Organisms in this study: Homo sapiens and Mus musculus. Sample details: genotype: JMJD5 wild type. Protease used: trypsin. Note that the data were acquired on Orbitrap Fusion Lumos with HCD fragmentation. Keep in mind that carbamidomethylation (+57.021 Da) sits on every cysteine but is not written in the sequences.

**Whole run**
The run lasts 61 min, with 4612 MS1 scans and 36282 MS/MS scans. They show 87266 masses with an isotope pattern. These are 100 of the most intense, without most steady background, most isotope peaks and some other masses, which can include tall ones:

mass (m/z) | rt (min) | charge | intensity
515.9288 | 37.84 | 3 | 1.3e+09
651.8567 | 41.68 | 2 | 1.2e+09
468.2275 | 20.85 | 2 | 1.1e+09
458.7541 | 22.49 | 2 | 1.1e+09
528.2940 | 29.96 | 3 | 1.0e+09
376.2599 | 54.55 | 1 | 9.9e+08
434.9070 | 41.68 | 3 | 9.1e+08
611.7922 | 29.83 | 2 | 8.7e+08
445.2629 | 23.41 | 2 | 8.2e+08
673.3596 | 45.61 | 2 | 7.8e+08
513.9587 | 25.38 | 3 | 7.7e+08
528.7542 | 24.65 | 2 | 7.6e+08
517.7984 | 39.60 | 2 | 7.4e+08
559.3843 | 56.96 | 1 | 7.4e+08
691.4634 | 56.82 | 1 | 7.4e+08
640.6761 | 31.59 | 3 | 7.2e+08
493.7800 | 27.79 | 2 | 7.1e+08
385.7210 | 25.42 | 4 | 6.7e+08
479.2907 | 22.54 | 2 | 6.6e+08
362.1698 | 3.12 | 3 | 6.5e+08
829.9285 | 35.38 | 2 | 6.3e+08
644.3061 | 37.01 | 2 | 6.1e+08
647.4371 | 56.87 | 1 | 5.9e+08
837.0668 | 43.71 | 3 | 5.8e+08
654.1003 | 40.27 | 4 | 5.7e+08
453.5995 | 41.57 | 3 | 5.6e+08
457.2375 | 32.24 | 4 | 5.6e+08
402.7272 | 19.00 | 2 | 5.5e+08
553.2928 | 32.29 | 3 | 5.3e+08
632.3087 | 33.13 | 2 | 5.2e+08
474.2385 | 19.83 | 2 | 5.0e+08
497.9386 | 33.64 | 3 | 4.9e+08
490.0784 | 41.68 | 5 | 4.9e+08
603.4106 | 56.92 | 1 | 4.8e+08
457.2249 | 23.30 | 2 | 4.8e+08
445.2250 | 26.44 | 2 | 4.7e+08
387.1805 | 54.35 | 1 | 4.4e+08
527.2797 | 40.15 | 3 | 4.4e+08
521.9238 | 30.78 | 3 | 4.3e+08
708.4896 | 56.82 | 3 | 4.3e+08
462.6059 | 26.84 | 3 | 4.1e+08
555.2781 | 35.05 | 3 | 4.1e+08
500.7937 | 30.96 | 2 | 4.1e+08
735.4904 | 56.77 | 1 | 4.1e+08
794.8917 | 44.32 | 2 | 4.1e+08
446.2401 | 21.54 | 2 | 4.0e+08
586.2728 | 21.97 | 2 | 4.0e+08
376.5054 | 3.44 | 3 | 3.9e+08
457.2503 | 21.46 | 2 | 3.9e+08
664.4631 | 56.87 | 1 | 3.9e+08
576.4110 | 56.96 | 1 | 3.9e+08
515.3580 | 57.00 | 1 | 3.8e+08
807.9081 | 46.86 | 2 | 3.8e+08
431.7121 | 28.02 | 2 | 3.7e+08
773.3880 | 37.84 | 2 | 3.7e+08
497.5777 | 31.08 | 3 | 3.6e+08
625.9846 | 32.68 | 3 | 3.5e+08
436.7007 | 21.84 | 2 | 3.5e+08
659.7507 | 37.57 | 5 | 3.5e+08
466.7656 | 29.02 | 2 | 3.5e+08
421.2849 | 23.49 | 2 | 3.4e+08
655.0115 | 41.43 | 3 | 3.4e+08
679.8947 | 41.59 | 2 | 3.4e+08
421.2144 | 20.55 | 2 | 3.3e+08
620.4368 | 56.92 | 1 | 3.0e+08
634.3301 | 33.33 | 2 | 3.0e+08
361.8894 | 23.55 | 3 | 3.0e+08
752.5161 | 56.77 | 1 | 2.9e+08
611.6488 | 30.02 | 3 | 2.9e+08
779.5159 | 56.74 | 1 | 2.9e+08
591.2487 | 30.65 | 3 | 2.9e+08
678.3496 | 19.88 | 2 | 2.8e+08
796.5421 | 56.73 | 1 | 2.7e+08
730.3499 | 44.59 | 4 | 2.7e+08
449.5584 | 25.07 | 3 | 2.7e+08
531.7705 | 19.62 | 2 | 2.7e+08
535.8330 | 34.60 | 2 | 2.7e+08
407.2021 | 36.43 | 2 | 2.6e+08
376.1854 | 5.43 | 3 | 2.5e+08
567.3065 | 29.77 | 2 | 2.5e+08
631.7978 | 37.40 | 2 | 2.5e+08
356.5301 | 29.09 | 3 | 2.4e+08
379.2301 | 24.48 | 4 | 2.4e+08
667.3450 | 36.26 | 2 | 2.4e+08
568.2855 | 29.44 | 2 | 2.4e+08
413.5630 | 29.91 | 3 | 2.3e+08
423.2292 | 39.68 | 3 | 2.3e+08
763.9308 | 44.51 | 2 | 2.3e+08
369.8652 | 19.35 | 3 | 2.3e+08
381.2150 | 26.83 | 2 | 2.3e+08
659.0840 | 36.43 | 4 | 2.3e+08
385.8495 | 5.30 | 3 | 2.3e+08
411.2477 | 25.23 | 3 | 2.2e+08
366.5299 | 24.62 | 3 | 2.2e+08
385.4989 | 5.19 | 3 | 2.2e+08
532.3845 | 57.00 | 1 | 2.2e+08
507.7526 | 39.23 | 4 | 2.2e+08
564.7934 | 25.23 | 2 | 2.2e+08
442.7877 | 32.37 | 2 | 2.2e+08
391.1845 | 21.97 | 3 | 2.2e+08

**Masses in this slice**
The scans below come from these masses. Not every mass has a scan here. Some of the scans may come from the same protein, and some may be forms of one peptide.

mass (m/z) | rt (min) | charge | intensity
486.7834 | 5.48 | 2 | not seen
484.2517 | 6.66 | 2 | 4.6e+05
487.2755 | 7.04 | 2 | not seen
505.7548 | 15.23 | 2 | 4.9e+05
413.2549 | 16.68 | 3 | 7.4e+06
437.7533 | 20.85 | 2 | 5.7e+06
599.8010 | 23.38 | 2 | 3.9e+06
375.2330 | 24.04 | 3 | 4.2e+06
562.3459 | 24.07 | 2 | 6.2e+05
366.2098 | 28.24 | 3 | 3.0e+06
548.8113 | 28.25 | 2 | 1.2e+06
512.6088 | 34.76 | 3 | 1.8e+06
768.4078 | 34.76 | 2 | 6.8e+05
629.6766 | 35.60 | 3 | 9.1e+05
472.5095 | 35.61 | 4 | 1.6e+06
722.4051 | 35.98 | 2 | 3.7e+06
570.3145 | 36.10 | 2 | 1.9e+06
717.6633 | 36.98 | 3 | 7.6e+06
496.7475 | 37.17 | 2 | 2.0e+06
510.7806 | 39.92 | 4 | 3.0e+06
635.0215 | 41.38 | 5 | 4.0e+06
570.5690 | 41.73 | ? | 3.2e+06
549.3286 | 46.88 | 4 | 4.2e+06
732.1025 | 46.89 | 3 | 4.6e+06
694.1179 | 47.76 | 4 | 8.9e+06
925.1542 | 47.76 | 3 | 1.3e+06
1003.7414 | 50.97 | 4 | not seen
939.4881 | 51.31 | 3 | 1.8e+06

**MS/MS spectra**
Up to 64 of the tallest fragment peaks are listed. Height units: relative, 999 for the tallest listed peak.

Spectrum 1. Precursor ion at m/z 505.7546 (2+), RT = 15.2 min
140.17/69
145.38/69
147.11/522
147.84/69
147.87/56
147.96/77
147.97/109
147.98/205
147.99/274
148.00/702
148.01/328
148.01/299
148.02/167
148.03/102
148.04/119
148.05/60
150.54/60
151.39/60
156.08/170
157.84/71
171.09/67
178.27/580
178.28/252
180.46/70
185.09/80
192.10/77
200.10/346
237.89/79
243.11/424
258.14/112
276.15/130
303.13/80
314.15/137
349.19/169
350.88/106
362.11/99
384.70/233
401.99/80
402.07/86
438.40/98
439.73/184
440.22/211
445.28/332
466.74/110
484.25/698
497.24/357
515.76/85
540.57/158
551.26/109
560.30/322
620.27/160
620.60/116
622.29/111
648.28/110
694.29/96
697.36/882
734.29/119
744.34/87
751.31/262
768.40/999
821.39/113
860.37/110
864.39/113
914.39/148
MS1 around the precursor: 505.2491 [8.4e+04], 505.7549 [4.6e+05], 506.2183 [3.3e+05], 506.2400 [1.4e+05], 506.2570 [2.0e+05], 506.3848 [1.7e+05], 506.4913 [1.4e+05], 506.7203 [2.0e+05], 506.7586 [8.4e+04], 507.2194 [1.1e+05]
Best candidate: [Carbamyl]-AQAHDGAGLK (medium)
Identified fragments:
m/z 147.11: y1
m/z 445.28: y5
m/z 560.30: y6
m/z 697.36: y7
m/z 349.19: y7 2+
m/z 768.40: y8
m/z 384.70: y8 2+
m/z 243.11: b2
m/z 314.15: b3
m/z 694.29: b7
m/z 751.31: b8
m/z 864.39: b9
m/z 439.73: y9-H2O 2+
m/z 440.22: y9-NH3 2+
m/z 734.29: b8-NH3
m/z 497.24: prec-NH3 2+
m/z 200.10: internal QA

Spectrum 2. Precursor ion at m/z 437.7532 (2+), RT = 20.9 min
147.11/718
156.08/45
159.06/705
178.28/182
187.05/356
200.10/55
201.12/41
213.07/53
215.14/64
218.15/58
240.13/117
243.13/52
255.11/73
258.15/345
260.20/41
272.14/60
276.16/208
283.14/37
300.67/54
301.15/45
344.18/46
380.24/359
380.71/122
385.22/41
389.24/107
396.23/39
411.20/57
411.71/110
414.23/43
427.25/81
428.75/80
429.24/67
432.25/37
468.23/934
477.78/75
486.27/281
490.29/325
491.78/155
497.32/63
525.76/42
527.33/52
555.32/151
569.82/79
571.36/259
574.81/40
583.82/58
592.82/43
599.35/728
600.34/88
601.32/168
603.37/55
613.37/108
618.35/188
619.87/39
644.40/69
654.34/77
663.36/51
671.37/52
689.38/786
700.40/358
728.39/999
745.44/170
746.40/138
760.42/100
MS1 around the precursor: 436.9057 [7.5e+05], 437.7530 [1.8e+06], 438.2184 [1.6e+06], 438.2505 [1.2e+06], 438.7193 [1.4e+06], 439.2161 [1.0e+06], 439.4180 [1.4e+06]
Best candidate: DRLTLEK (high)
Identified fragments:
m/z 147.11: y1
m/z 276.16: y2
m/z 389.24: y3
m/z 490.29: y4
m/z 603.37: y5
m/z 380.24: y6 2+
m/z 272.14: b2
m/z 385.22: b3
m/z 486.27: b4
m/z 599.35: b5
m/z 728.39: b6
m/z 258.15: y2-H2O
m/z 255.11: b2-NH3
m/z 571.36: a5
m/z 700.40: a6
m/z 428.75: prec-H2O 2+
m/z 429.24: prec-NH3 2+
m/z 344.18: internal TLE

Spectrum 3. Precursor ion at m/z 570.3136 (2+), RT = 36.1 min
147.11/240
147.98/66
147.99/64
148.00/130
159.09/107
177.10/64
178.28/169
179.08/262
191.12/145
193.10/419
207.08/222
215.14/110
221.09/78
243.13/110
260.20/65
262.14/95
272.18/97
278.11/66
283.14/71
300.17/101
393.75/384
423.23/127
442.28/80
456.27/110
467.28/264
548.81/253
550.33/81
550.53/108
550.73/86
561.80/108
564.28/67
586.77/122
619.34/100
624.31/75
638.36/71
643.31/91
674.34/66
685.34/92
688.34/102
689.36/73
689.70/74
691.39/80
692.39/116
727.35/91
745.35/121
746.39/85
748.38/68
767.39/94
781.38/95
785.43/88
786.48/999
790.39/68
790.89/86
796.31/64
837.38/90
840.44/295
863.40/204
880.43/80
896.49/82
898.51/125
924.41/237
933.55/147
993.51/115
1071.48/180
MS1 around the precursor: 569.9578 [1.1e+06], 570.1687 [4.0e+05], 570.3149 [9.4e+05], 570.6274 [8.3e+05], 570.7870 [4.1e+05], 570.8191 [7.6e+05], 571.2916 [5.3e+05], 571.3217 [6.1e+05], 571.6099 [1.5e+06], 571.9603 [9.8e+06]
Best candidate: [Carbamyl]-YFPSRVSIK (fairly high)
Identified fragments:
m/z 147.11: y1
m/z 260.20: y2
m/z 786.48: y7
m/z 393.75: y7 2+
m/z 933.55: y8
m/z 467.28: y8 2+
m/z 207.08: b1
m/z 880.43: b7
m/z 993.51: b8
m/z 215.14: y4-NH3 2+
m/z 863.40: b7-NH3
m/z 179.08: a1
m/z 561.80: prec-NH3 2+

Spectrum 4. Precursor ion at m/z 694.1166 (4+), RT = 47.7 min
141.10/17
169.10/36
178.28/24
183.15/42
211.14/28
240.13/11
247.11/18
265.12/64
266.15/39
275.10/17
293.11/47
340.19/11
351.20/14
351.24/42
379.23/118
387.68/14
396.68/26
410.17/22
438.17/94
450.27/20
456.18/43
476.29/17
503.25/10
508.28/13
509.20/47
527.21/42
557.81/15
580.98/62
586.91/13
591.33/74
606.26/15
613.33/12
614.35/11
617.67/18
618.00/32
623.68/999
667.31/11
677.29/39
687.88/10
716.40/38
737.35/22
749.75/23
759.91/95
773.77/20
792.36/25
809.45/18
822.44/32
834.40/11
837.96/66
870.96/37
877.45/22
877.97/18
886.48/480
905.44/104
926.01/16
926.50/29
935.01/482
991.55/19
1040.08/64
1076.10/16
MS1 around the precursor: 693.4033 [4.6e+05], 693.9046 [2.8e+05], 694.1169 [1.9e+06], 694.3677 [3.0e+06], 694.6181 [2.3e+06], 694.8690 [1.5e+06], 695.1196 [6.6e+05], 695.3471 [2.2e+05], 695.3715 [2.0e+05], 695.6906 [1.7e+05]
Best candidate: EYYAPAPLPPGVSGFLPWRTAERAK (high)
Identified fragments:
m/z 557.81: y9 2+
m/z 614.35: y10 2+
m/z 687.88: y11 2+
m/z 716.40: y12 2+
m/z 759.91: y13 2+
m/z 809.45: y14 2+
m/z 837.96: y15 2+
m/z 886.48: y16 2+
m/z 591.33: y16 3+
m/z 935.01: y17 2+
m/z 623.68: y17 3+
m/z 991.55: y18 2+
m/z 1040.08: y19 2+
m/z 749.75: y21 3+
m/z 293.11: b2
m/z 456.18: b3
m/z 527.21: b4
m/z 792.36: b7
m/z 905.44: b8
m/z 877.97: y16-NH3 2+
m/z 926.01: y17-H2O 2+
m/z 926.50: y17-NH3 2+
m/z 275.10: b2-H2O
m/z 438.17: b3-H2O
m/z 509.20: b4-H2O
m/z 606.26: b5-H2O
m/z 677.29: b6-H2O
m/z 265.12: a2
m/z 877.45: a8
m/z 141.10: internal AP-CO
m/z 169.10: internal AP
m/z 183.15: internal PL-CO
m/z 211.14: internal PL
m/z 240.13: internal APA
m/z 266.15: internal PAP
m/z 351.20: internal PPGV
m/z 379.23: internal PAPL
m/z 476.29: internal PAPLP

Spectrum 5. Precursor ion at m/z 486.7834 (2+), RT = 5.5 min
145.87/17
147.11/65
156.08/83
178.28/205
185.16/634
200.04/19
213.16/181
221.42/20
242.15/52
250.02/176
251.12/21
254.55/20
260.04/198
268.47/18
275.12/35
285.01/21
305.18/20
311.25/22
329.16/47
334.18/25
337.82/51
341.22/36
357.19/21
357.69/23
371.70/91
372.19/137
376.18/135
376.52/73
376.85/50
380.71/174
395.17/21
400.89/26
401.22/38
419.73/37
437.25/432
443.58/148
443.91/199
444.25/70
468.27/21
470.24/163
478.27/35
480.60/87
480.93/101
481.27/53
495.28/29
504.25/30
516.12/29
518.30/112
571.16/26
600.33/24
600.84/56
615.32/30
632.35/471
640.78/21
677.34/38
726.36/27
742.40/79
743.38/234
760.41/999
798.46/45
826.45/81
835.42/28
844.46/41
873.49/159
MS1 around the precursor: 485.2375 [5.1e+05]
Best candidate: VLQNGRSAK (high)
Identified fragments:
m/z 147.11: y1
m/z 305.18: y3
m/z 518.30: y5
m/z 632.35: y6
m/z 760.41: y7
m/z 380.71: y7 2+
m/z 873.49: y8
m/z 437.25: y8 2+
m/z 213.16: b2
m/z 341.22: b3
m/z 826.45: b8
m/z 615.32: y6-NH3
m/z 742.40: y7-H2O
m/z 743.38: y7-NH3
m/z 371.70: y7-H2O 2+
m/z 372.19: y7-NH3 2+
m/z 185.16: a2
m/z 798.46: a8
m/z 478.27: prec-NH3 2+
m/z 242.15: internal LQ

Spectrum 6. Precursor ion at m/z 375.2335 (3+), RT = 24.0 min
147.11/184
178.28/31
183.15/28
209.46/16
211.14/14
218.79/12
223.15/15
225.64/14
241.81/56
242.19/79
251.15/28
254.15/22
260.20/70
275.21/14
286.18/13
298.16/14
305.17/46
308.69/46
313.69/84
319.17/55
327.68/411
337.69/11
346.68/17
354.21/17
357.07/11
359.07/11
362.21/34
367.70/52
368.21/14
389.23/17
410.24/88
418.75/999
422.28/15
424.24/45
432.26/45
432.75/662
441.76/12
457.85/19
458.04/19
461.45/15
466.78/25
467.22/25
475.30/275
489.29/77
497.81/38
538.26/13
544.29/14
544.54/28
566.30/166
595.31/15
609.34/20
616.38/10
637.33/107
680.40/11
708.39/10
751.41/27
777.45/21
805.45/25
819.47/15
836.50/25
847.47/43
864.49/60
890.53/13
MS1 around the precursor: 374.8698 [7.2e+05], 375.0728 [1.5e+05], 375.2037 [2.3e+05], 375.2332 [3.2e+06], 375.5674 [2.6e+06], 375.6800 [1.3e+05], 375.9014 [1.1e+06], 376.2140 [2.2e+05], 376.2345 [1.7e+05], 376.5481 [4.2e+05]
Best candidate: RHRGFPLIK (high)
Identified fragments:
m/z 147.11: y1
m/z 260.20: y2
m/z 225.64: b3 2+
m/z 254.15: b4 2+
m/z 327.68: b5 2+
m/z 751.41: b6
m/z 864.49: b7
m/z 432.75: b7 2+
m/z 489.29: b8 2+
m/z 242.19: y2-H2O
m/z 432.26: b3-H2O
m/z 637.33: b5-NH3
m/z 319.17: b5-NH3 2+
m/z 367.70: b6-NH3 2+
m/z 847.47: b7-NH3
m/z 424.24: b7-NH3 2+
m/z 422.28: a3
m/z 836.50: a7
m/z 183.15: internal PL-CO
m/z 211.14: internal PL

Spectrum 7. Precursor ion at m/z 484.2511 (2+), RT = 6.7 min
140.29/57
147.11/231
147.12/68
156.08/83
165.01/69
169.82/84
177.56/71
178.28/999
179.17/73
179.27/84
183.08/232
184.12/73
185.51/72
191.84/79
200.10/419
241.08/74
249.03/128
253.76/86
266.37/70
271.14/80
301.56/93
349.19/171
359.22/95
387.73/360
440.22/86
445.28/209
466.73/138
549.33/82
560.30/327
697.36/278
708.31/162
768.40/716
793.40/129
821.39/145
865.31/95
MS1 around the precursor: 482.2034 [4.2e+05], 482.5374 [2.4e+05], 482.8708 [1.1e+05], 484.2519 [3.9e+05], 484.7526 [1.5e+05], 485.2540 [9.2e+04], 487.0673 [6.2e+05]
Best candidate: AQAHDGAGLK (high)
Identified fragments:
m/z 147.11: y1
m/z 445.28: y5
m/z 560.30: y6
m/z 697.36: y7
m/z 349.19: y7 2+
m/z 768.40: y8
m/z 200.10: b2
m/z 271.14: b3
m/z 708.31: b8
m/z 821.39: b9
m/z 440.22: y9-NH3 2+
m/z 183.08: b2-NH3
m/z 793.40: a9

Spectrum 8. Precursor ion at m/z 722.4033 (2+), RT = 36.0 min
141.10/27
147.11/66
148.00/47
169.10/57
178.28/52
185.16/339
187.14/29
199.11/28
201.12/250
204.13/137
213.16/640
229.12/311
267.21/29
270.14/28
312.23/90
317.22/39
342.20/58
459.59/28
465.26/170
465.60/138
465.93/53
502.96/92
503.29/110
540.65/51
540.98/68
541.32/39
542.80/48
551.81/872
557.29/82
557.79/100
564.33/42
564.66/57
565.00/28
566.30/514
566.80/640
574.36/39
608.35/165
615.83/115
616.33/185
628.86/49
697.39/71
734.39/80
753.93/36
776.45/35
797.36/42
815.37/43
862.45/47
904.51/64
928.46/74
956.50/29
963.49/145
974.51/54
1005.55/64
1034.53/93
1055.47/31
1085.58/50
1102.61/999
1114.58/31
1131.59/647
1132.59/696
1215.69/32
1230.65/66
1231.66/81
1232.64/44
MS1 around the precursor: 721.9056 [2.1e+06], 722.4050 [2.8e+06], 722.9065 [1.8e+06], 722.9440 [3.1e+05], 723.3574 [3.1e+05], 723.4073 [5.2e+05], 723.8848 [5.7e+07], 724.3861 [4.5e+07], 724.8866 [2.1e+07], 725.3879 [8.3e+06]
Best candidate: DIIPTQMQRLTK (fairly high)
Identified fragments:
m/z 147.11: y1
m/z 776.45: y6
m/z 904.51: y7
m/z 1005.55: y8
m/z 1102.61: y9
m/z 551.81: y9 2+
m/z 1215.69: y10
m/z 608.35: y10 2+
m/z 229.12: b2
m/z 342.20: b3
m/z 1085.58: y9-NH3
m/z 542.80: y9-H2O 2+
m/z 201.12: a2
Apparently also in the isolation window: LVVPATQCGSLIGK (2+), giving y2 204.13, b2 213.16, b3 312.23, y3 317.22, y6 574.36, y7 734.39, y8 862.45, y9 963.49, y10 1034.53, y11 1131.59, y12 1230.65

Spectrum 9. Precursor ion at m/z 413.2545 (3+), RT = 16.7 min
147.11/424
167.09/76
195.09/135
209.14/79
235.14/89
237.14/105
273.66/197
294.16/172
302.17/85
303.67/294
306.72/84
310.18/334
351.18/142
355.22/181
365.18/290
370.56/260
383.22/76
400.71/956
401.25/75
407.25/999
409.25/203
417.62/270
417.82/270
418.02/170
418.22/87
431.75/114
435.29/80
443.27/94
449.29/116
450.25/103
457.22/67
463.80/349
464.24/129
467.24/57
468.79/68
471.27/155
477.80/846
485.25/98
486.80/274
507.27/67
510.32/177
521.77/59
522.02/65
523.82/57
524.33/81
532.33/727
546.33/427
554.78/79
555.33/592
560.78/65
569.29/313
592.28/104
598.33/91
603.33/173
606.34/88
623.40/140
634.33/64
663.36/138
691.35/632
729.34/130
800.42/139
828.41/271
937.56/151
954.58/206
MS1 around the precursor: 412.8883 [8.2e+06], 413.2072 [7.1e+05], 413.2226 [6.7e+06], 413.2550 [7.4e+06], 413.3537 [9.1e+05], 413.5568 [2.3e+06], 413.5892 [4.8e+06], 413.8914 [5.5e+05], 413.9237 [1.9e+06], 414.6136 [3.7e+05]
Best candidate: RRTIILGSGHK (high)
Identified fragments:
m/z 147.11: y1
m/z 485.25: y5
m/z 598.33: y6
m/z 449.29: b8 2+
m/z 954.58: b9
m/z 477.80: b9 2+
m/z 546.33: b10 2+
m/z 467.24: y5-H2O
m/z 510.32: b4-NH3
m/z 623.40: b5-NH3
m/z 937.56: b9-NH3
m/z 468.79: b9-H2O 2+
m/z 407.25: prec-H2O 3+
Apparently also in the isolation window: VGRGTYGHVYK (3+), giving y2 310.18, y3 409.25, b5 471.27, y5 603.33, b6 634.33, b7 691.35, b8 828.41

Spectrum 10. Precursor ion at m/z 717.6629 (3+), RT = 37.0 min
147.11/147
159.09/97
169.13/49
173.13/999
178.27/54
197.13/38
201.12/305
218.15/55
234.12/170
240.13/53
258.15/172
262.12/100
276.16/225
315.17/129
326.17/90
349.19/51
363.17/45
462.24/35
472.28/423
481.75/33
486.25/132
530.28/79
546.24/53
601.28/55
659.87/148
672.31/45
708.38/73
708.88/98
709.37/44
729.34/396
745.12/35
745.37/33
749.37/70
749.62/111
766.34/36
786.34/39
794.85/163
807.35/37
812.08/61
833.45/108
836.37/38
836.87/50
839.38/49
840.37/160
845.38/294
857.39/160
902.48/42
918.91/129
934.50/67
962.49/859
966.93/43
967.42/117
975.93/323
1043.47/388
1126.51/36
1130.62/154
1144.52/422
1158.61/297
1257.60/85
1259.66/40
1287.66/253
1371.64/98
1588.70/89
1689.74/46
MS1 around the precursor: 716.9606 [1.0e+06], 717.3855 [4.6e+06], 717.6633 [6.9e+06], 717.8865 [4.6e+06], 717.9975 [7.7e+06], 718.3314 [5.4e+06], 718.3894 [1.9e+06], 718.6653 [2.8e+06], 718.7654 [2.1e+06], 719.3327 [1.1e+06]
Best candidate: TVNFTGCNLTWQGADHMAK (high)
Identified fragments:
m/z 147.11: y1
m/z 218.15: y2
m/z 349.19: y3
m/z 486.25: y4
m/z 601.28: y5
m/z 672.31: y6
m/z 729.34: y7
m/z 857.39: y8
m/z 1043.47: y9
m/z 1144.52: y10
m/z 1257.60: y11
m/z 1371.64: y12
m/z 766.34: y13 2+
m/z 1588.70: y14
m/z 794.85: y14 2+
m/z 1689.74: y15
m/z 845.38: y15 2+
m/z 918.91: y16 2+
m/z 975.93: y17 2+
m/z 201.12: b2
m/z 315.17: b3
m/z 462.24: b4
m/z 967.42: b17 2+
m/z 839.38: y8-H2O
m/z 840.37: y8-NH3
m/z 1126.51: y10-H2O
m/z 786.34: y14-NH3 2+
m/z 836.37: y15-H2O 2+
m/z 836.87: y15-NH3 2+
m/z 966.93: y17-H2O 2+
m/z 173.13: a2
m/z 234.12: internal NF-CO
m/z 262.12: internal NF
m/z 363.17: internal NFT
m/z 159.09: immonium W

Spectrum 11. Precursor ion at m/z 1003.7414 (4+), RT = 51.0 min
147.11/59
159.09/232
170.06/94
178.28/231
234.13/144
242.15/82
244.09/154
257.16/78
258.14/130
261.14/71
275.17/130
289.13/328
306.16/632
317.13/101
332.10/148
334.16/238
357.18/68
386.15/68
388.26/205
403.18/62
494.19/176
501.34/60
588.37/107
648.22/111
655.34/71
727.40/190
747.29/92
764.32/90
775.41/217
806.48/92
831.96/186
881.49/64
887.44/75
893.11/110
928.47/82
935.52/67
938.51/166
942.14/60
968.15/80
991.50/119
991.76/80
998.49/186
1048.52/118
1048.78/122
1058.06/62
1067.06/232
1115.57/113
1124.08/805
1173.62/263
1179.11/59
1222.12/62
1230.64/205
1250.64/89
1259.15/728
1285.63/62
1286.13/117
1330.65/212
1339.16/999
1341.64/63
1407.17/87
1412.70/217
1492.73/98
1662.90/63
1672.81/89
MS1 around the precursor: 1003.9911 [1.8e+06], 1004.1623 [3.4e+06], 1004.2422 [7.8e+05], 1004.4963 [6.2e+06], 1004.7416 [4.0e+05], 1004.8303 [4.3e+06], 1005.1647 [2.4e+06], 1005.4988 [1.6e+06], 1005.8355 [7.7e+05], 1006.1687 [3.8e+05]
Best candidate: DAGLGQLATMAGIDQSDFQLLGHPQMTSTVSNPPKEEK (low)
Identified fragments:
m/z 147.11: y1
m/z 727.40: y6
m/z 928.47: y8
m/z 1672.81: y15
m/z 1285.63: y23 2+
m/z 1407.17: y25 2+
m/z 244.09: b3
m/z 357.18: b4
m/z 655.34: b7
m/z 258.14: y2-H2O
m/z 1286.13: y23 2+ M+1

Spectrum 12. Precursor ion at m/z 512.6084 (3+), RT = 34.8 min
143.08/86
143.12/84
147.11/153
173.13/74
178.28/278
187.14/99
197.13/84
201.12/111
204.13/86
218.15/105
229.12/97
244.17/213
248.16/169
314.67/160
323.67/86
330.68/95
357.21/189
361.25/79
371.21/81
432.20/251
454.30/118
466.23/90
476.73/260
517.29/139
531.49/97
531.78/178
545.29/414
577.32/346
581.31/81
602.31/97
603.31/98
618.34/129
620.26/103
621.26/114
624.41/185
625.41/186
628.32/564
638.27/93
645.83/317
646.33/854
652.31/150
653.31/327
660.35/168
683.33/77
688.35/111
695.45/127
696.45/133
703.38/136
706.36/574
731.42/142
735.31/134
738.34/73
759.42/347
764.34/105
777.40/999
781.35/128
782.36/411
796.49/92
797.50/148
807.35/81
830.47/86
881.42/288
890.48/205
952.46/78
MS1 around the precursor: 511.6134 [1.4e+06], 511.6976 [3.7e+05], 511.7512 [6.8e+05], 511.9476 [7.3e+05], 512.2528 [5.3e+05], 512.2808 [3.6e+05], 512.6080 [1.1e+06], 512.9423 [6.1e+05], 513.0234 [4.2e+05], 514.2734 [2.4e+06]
Best candidate: RSMGLTLAESELTK (high)
Identified fragments:
m/z 147.11: y1
m/z 248.16: y2
m/z 361.25: y3
m/z 577.32: y5
m/z 706.36: y6
m/z 777.40: y7
m/z 890.48: y8
m/z 432.20: b4
m/z 545.29: b5
m/z 646.33: b6
m/z 323.67: b6 2+
m/z 759.42: b7
m/z 688.35: y6-H2O
m/z 628.32: b6-H2O
m/z 314.67: b6-H2O 2+
m/z 371.21: b7-H2O 2+
m/z 517.29: a5
m/z 618.34: a6
m/z 731.42: a7

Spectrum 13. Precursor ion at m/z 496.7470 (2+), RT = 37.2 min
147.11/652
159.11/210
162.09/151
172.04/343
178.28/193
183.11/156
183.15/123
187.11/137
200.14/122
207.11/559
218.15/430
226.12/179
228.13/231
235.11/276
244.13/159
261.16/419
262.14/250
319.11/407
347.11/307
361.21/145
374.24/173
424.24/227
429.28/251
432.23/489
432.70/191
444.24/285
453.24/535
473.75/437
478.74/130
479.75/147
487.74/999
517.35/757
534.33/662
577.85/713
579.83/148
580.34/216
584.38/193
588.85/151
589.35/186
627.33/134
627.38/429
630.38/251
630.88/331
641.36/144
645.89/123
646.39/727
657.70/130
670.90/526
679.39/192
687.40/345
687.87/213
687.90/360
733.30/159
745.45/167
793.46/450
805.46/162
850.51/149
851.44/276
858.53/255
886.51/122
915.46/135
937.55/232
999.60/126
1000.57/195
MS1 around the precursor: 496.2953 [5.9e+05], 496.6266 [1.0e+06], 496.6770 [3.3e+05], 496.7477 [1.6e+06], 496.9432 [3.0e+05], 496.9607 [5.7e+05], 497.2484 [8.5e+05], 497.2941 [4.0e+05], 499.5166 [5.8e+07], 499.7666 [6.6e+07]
Best candidate: no confident match

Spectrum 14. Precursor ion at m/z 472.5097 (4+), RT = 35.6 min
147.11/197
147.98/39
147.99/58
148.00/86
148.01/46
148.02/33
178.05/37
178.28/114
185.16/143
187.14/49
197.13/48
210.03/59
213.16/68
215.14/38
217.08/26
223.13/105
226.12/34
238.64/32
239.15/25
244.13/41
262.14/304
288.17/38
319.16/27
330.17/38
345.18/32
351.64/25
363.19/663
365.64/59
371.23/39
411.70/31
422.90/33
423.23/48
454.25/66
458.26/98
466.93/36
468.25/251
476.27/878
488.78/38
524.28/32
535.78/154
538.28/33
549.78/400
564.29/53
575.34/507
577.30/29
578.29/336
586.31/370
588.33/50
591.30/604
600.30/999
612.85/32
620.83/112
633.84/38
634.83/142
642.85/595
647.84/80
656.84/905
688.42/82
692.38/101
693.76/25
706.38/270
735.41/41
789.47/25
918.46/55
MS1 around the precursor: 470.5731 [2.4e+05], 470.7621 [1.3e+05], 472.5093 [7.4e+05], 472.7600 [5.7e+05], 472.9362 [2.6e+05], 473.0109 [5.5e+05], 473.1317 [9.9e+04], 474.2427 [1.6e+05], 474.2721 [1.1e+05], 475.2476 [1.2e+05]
Best candidate: VRCSRYLYTLVITDK (high)
Identified fragments:
m/z 147.11: y1
m/z 262.14: y2
m/z 363.19: y3
m/z 476.27: y4
m/z 238.64: y4 2+
m/z 575.34: y5
m/z 288.17: y5 2+
m/z 688.42: y6
m/z 789.47: y7
m/z 330.17: b5 2+
m/z 411.70: b6 2+
m/z 468.25: b7 2+
m/z 549.78: b8 2+
m/z 600.30: b9 2+
m/z 656.84: b10 2+
m/z 706.38: b11 2+
m/z 244.13: y2-H2O
m/z 345.18: y3-H2O
m/z 458.26: y4-H2O
m/z 239.15: b2-NH3
m/z 918.46: b7-NH3
m/z 591.30: b9-H2O 2+
m/z 647.84: b10-H2O 2+
m/z 185.16: internal LV-CO
m/z 187.14: internal TL-CO
m/z 197.13: internal TL-H2O
m/z 213.16: internal LV
m/z 215.14: internal TL
m/z 217.08: internal TD

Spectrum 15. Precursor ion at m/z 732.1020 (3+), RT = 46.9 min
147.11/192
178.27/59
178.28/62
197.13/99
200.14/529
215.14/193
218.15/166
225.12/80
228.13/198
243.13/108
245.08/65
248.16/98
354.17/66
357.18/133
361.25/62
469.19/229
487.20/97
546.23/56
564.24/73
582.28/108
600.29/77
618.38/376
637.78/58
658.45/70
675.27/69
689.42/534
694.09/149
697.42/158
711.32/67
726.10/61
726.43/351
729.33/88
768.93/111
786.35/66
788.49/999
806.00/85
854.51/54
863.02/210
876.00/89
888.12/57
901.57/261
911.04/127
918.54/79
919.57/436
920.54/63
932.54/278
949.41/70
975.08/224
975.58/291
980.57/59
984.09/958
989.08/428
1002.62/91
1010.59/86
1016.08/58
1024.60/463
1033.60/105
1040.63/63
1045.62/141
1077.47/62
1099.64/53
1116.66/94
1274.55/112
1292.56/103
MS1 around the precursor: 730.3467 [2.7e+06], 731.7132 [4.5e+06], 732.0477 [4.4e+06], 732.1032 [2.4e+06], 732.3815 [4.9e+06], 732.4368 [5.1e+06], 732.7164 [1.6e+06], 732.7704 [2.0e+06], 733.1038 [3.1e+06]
Best candidate: NLELNGLILRERDLTILAK (high)
Identified fragments:
m/z 147.11: y1
m/z 218.15: y2
m/z 658.45: y6
m/z 806.00: y14 2+
m/z 863.02: y15 2+
m/z 919.57: y16 2+
m/z 984.09: y17 2+
m/z 1040.63: y18 2+
m/z 694.09: y18 3+
m/z 228.13: b2
m/z 357.18: b3
m/z 768.93: b13 2+
m/z 876.00: b15 2+
m/z 932.54: b16 2+
m/z 989.08: b17 2+
m/z 1024.60: b18 2+
m/z 854.51: y15-NH3 2+
m/z 911.04: y16-NH3 2+
m/z 975.08: y17-H2O 2+
m/z 975.58: y17-NH3 2+
m/z 1016.08: b18-NH3 2+
m/z 200.14: a2
m/z 726.10: prec-H2O 3+
m/z 726.43: prec-NH3 3+
m/z 197.13: internal LT-H2O
m/z 215.14: internal LT
m/z 225.12: internal LE-H2O
m/z 243.13: internal LE

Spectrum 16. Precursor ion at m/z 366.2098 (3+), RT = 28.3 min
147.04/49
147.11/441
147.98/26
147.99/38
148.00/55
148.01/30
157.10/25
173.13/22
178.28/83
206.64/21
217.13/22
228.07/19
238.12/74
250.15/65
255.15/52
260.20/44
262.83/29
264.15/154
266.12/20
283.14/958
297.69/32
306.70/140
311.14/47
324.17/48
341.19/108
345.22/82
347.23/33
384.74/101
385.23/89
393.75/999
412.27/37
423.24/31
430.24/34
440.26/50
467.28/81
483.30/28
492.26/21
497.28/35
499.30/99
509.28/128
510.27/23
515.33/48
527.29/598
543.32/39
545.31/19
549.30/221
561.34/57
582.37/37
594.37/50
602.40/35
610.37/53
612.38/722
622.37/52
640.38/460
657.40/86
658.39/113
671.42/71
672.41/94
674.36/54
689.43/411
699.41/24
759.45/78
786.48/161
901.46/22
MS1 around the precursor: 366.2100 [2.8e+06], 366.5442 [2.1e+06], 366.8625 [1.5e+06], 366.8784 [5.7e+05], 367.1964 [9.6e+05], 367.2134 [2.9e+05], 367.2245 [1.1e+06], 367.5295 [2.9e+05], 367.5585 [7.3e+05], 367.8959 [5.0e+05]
Against scan 3, the neutral mass is about 43.01 Da lighter. Shared peaks include scan 3's y1, y2, y7, y7 2+ and y8 2+.
Best candidate: YFPSRVSIK (high)
Identified fragments:
m/z 147.11: y1
m/z 260.20: y2
m/z 347.23: y3
m/z 602.40: y5
m/z 689.43: y6
m/z 345.22: y6 2+
m/z 786.48: y7
m/z 393.75: y7 2+
m/z 262.83: y7 3+
m/z 467.28: y8 2+
m/z 311.14: b2
m/z 671.42: y6-H2O
m/z 672.41: y6-NH3
m/z 384.74: y7-H2O 2+
m/z 385.23: y7-NH3 2+
m/z 283.14: a2
m/z 341.19: internal PSR
m/z 430.24: internal SRVS
m/z 440.26: internal PSRV
m/z 527.29: internal PSRVS
m/z 640.38: internal PSRVSI

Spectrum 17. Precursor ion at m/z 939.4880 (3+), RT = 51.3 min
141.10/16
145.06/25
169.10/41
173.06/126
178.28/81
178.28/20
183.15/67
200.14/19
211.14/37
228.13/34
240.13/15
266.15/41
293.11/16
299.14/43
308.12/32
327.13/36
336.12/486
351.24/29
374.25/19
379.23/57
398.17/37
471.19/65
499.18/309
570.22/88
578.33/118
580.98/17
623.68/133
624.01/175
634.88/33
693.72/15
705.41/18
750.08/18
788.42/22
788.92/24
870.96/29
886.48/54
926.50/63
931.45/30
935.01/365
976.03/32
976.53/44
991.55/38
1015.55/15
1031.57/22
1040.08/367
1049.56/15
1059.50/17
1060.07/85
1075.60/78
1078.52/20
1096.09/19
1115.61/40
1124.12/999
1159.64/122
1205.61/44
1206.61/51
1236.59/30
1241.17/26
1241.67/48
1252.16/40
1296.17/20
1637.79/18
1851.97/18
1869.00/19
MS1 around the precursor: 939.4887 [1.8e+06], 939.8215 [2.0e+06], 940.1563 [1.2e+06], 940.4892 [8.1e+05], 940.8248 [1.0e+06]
Best candidate: [Carbamyl]-EYYAPAPLPPGVSGFLPWRTAERAK (low)
Identified fragments:
m/z 374.25: y3
m/z 886.48: y16 2+
m/z 1869.00: y17
m/z 935.01: y17 2+
m/z 991.55: y18 2+
m/z 1040.08: y19 2+
m/z 1075.60: y20 2+
m/z 1124.12: y21 2+
m/z 1159.64: y22 2+
m/z 1241.17: y23 2+
m/z 173.06: b1
m/z 336.12: b2
m/z 499.18: b3
m/z 570.22: b4
m/z 200.14: y2-H2O
m/z 1851.97: y17-NH3
m/z 926.50: y17-NH3 2+
m/z 1031.57: y19-NH3 2+
m/z 1115.61: y21-NH3 2+
m/z 145.06: a1
m/z 308.12: a2
m/z 471.19: a3
m/z 141.10: internal AP-CO
m/z 169.10: internal AP
m/z 183.15: internal PL-CO
m/z 211.14: internal PL
m/z 240.13: internal APA
m/z 266.15: internal PAP
m/z 299.14: internal YY-CO
m/z 327.13: internal YY
m/z 379.23: internal PAPL
m/z 398.17: internal YYA
m/z 1241.67: y23 2+ M+1

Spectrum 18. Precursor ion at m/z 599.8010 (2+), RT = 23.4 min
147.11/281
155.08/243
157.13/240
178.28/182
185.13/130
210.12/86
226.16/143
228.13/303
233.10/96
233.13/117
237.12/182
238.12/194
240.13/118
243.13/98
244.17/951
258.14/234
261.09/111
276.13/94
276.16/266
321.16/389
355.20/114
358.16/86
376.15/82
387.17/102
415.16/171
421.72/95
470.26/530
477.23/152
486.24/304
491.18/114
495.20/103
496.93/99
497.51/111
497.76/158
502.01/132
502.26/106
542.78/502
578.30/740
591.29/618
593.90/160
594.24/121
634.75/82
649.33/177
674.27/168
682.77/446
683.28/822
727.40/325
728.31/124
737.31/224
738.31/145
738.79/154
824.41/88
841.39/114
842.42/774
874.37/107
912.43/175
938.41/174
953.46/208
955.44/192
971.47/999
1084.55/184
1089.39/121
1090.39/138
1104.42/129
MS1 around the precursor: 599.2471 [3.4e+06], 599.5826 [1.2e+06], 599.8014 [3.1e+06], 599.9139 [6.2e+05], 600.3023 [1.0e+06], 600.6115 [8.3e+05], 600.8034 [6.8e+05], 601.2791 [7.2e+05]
Best candidate: [Carbamyl]-ALEDEKPEPK (medium)
Identified fragments:
m/z 147.11: y1
m/z 244.17: y2
m/z 470.26: y4
m/z 727.40: y6
m/z 842.42: y7
m/z 421.72: y7 2+
m/z 971.47: y8
m/z 486.24: y8 2+
m/z 1084.55: y9
m/z 542.78: y9 2+
m/z 228.13: b2
m/z 955.44: b8
m/z 226.16: y2-H2O
m/z 355.20: y3-H2O
m/z 824.41: y7-H2O
m/z 953.46: y8-H2O
m/z 477.23: y8-H2O 2+
m/z 210.12: b2-H2O
m/z 938.41: b8-NH3
m/z 591.29: prec-NH3 2+
m/z 240.13: internal EK-H2O
m/z 243.13: internal LE
m/z 258.14: internal EK
m/z 358.16: internal LED

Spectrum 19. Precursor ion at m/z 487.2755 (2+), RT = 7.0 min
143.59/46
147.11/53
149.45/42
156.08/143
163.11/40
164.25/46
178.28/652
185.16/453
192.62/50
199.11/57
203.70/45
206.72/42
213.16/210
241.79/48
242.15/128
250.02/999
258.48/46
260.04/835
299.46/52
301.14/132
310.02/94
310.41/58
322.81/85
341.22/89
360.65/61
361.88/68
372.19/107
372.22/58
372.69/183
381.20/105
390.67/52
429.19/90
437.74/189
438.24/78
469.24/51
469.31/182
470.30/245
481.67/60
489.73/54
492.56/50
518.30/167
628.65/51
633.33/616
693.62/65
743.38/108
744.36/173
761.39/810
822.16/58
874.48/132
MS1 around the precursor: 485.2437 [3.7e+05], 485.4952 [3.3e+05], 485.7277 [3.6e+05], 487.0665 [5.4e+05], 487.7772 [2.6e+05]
Best candidate: VIQNESKR (very low); alternatively VLQN[Deamidated]GRSAK (very low)
Identified fragments (best match):
m/z 633.33: y5
m/z 761.39: y6
m/z 381.20: y6 2+
m/z 874.48: y7
m/z 437.74: y7 2+
m/z 213.16: b2
m/z 341.22: b3
m/z 743.38: y6-H2O
m/z 744.36: y6-NH3
m/z 372.19: y6-H2O 2+
m/z 372.69: y6-NH3 2+
m/z 438.24: b4-NH3
m/z 185.16: a2

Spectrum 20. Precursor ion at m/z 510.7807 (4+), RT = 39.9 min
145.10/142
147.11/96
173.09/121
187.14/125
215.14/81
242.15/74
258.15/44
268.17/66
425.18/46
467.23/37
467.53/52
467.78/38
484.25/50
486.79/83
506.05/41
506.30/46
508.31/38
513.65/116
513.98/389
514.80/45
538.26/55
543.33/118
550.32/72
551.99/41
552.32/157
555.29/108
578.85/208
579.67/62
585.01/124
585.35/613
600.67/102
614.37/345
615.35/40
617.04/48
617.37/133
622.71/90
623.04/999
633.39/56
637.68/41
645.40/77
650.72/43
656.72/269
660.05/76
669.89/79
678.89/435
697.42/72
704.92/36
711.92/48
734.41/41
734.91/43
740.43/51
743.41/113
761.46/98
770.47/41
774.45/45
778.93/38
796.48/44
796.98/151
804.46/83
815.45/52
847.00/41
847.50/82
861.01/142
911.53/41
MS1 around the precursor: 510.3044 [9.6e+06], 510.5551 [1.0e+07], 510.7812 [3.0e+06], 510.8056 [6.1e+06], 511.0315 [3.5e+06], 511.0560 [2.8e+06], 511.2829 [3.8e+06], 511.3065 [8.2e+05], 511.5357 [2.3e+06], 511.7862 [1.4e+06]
Best candidate: LQAGNAEEAALWRDLVRK (high)
Identified fragments:
m/z 147.11: y1
m/z 486.79: y7 2+
m/z 543.33: y8 2+
m/z 578.85: y9 2+
m/z 614.37: y10 2+
m/z 678.89: y11 2+
m/z 743.41: y12 2+
m/z 778.93: y13 2+
m/z 242.15: b2
m/z 484.25: b5
m/z 555.29: b6
m/z 669.89: y11-H2O 2+
m/z 734.41: y12-H2O 2+
m/z 467.23: b5-NH3
m/z 538.26: b6-NH3
m/z 734.91: y12-H2O 2+ M+1

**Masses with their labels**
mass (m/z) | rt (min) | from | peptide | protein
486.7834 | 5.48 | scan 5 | VLQNGRSAK | CEP78
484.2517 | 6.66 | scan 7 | AQAHDGAGLK | PLEKHM1
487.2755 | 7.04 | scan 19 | VIQNESKR (only a guess) | -
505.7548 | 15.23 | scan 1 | [Carbamyl]-AQAHDGAGLK (uncertain) | PLEKHM1, if the peptide is right
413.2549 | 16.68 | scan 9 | RRTIILGSGHK | CEP78
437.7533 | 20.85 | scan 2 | DRLTLEK | ARHGEF12
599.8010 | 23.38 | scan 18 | [Carbamyl]-ALEDEKPEPK (uncertain) | CEP78, if the peptide is right
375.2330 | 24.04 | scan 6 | RHRGFPLIK | CEP78
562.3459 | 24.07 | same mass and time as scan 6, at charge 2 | RHRGFPLIK | CEP78
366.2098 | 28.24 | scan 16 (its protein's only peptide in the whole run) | YFPSRVSIK | MOB4 (rests on one peptide)
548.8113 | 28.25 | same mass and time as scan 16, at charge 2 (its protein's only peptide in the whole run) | YFPSRVSIK | MOB4 (rests on one peptide)
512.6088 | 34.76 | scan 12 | RSMGLTLAESELTK | ARHGEF12
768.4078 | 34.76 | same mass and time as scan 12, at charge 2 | RSMGLTLAESELTK | ARHGEF12
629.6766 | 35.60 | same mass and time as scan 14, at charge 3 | VRCSRYLYTLVITDK | RPL38
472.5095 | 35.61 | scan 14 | VRCSRYLYTLVITDK | RPL38
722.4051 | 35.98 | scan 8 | DIIPTQMQRLTK | ARHGEF12
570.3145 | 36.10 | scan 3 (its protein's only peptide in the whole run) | [Carbamyl]-YFPSRVSIK | MOB4 (rests on one peptide)
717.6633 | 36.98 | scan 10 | TVNFTGCNLTWQGADHMAK | CEP78
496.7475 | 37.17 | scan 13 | unknown | -
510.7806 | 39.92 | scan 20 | LQAGNAEEAALWRDLVRK | PLEKHM1
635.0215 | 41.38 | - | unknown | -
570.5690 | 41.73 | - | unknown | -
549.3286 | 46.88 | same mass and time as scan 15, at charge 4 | NLELNGLILRERDLTILAK | CEP78
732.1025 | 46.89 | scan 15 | NLELNGLILRERDLTILAK | CEP78
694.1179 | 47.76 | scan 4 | EYYAPAPLPPGVSGFLPWRTAERAK | CEP78
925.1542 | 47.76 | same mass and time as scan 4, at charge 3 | EYYAPAPLPPGVSGFLPWRTAERAK | CEP78
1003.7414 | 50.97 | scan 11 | DAGLGQLATMAGIDQSDFQLLGHPQMTSTVSNPPKEEK (uncertain) | CEP78, if the peptide is right
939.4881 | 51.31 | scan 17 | [Carbamyl]-EYYAPAPLPPGVSGFLPWRTAERAK (only a guess) | CEP78, if the peptide is right

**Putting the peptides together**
- Scans 2, 8 and 12: 3 peptides of Rho guanine nucleotide exchange factor 12 (ARHGEF12, Q9NZN5). These scans cover residues 487-500, 508-514 and 928-939 of its 1544 residues.
- Scans 4, 5, 6, 9, 10 and 15: 6 peptides of Centrosomal protein of 78 kDa (CEP78, Q5JTW2). These scans cover residues 124-142, 180-198, 309-317, 339-349 and 375-408 of its 689 residues. Scans 11, 17 and 18 may belong here too.
- Scans 7 and 20: 2 peptides of Pleckstrin homology domain-containing family M member 1 (PLEKHM1, Q9Y4G2). These scans cover residues 418-427 and 757-774 of its 1056 residues. Scan 1 may belong here too.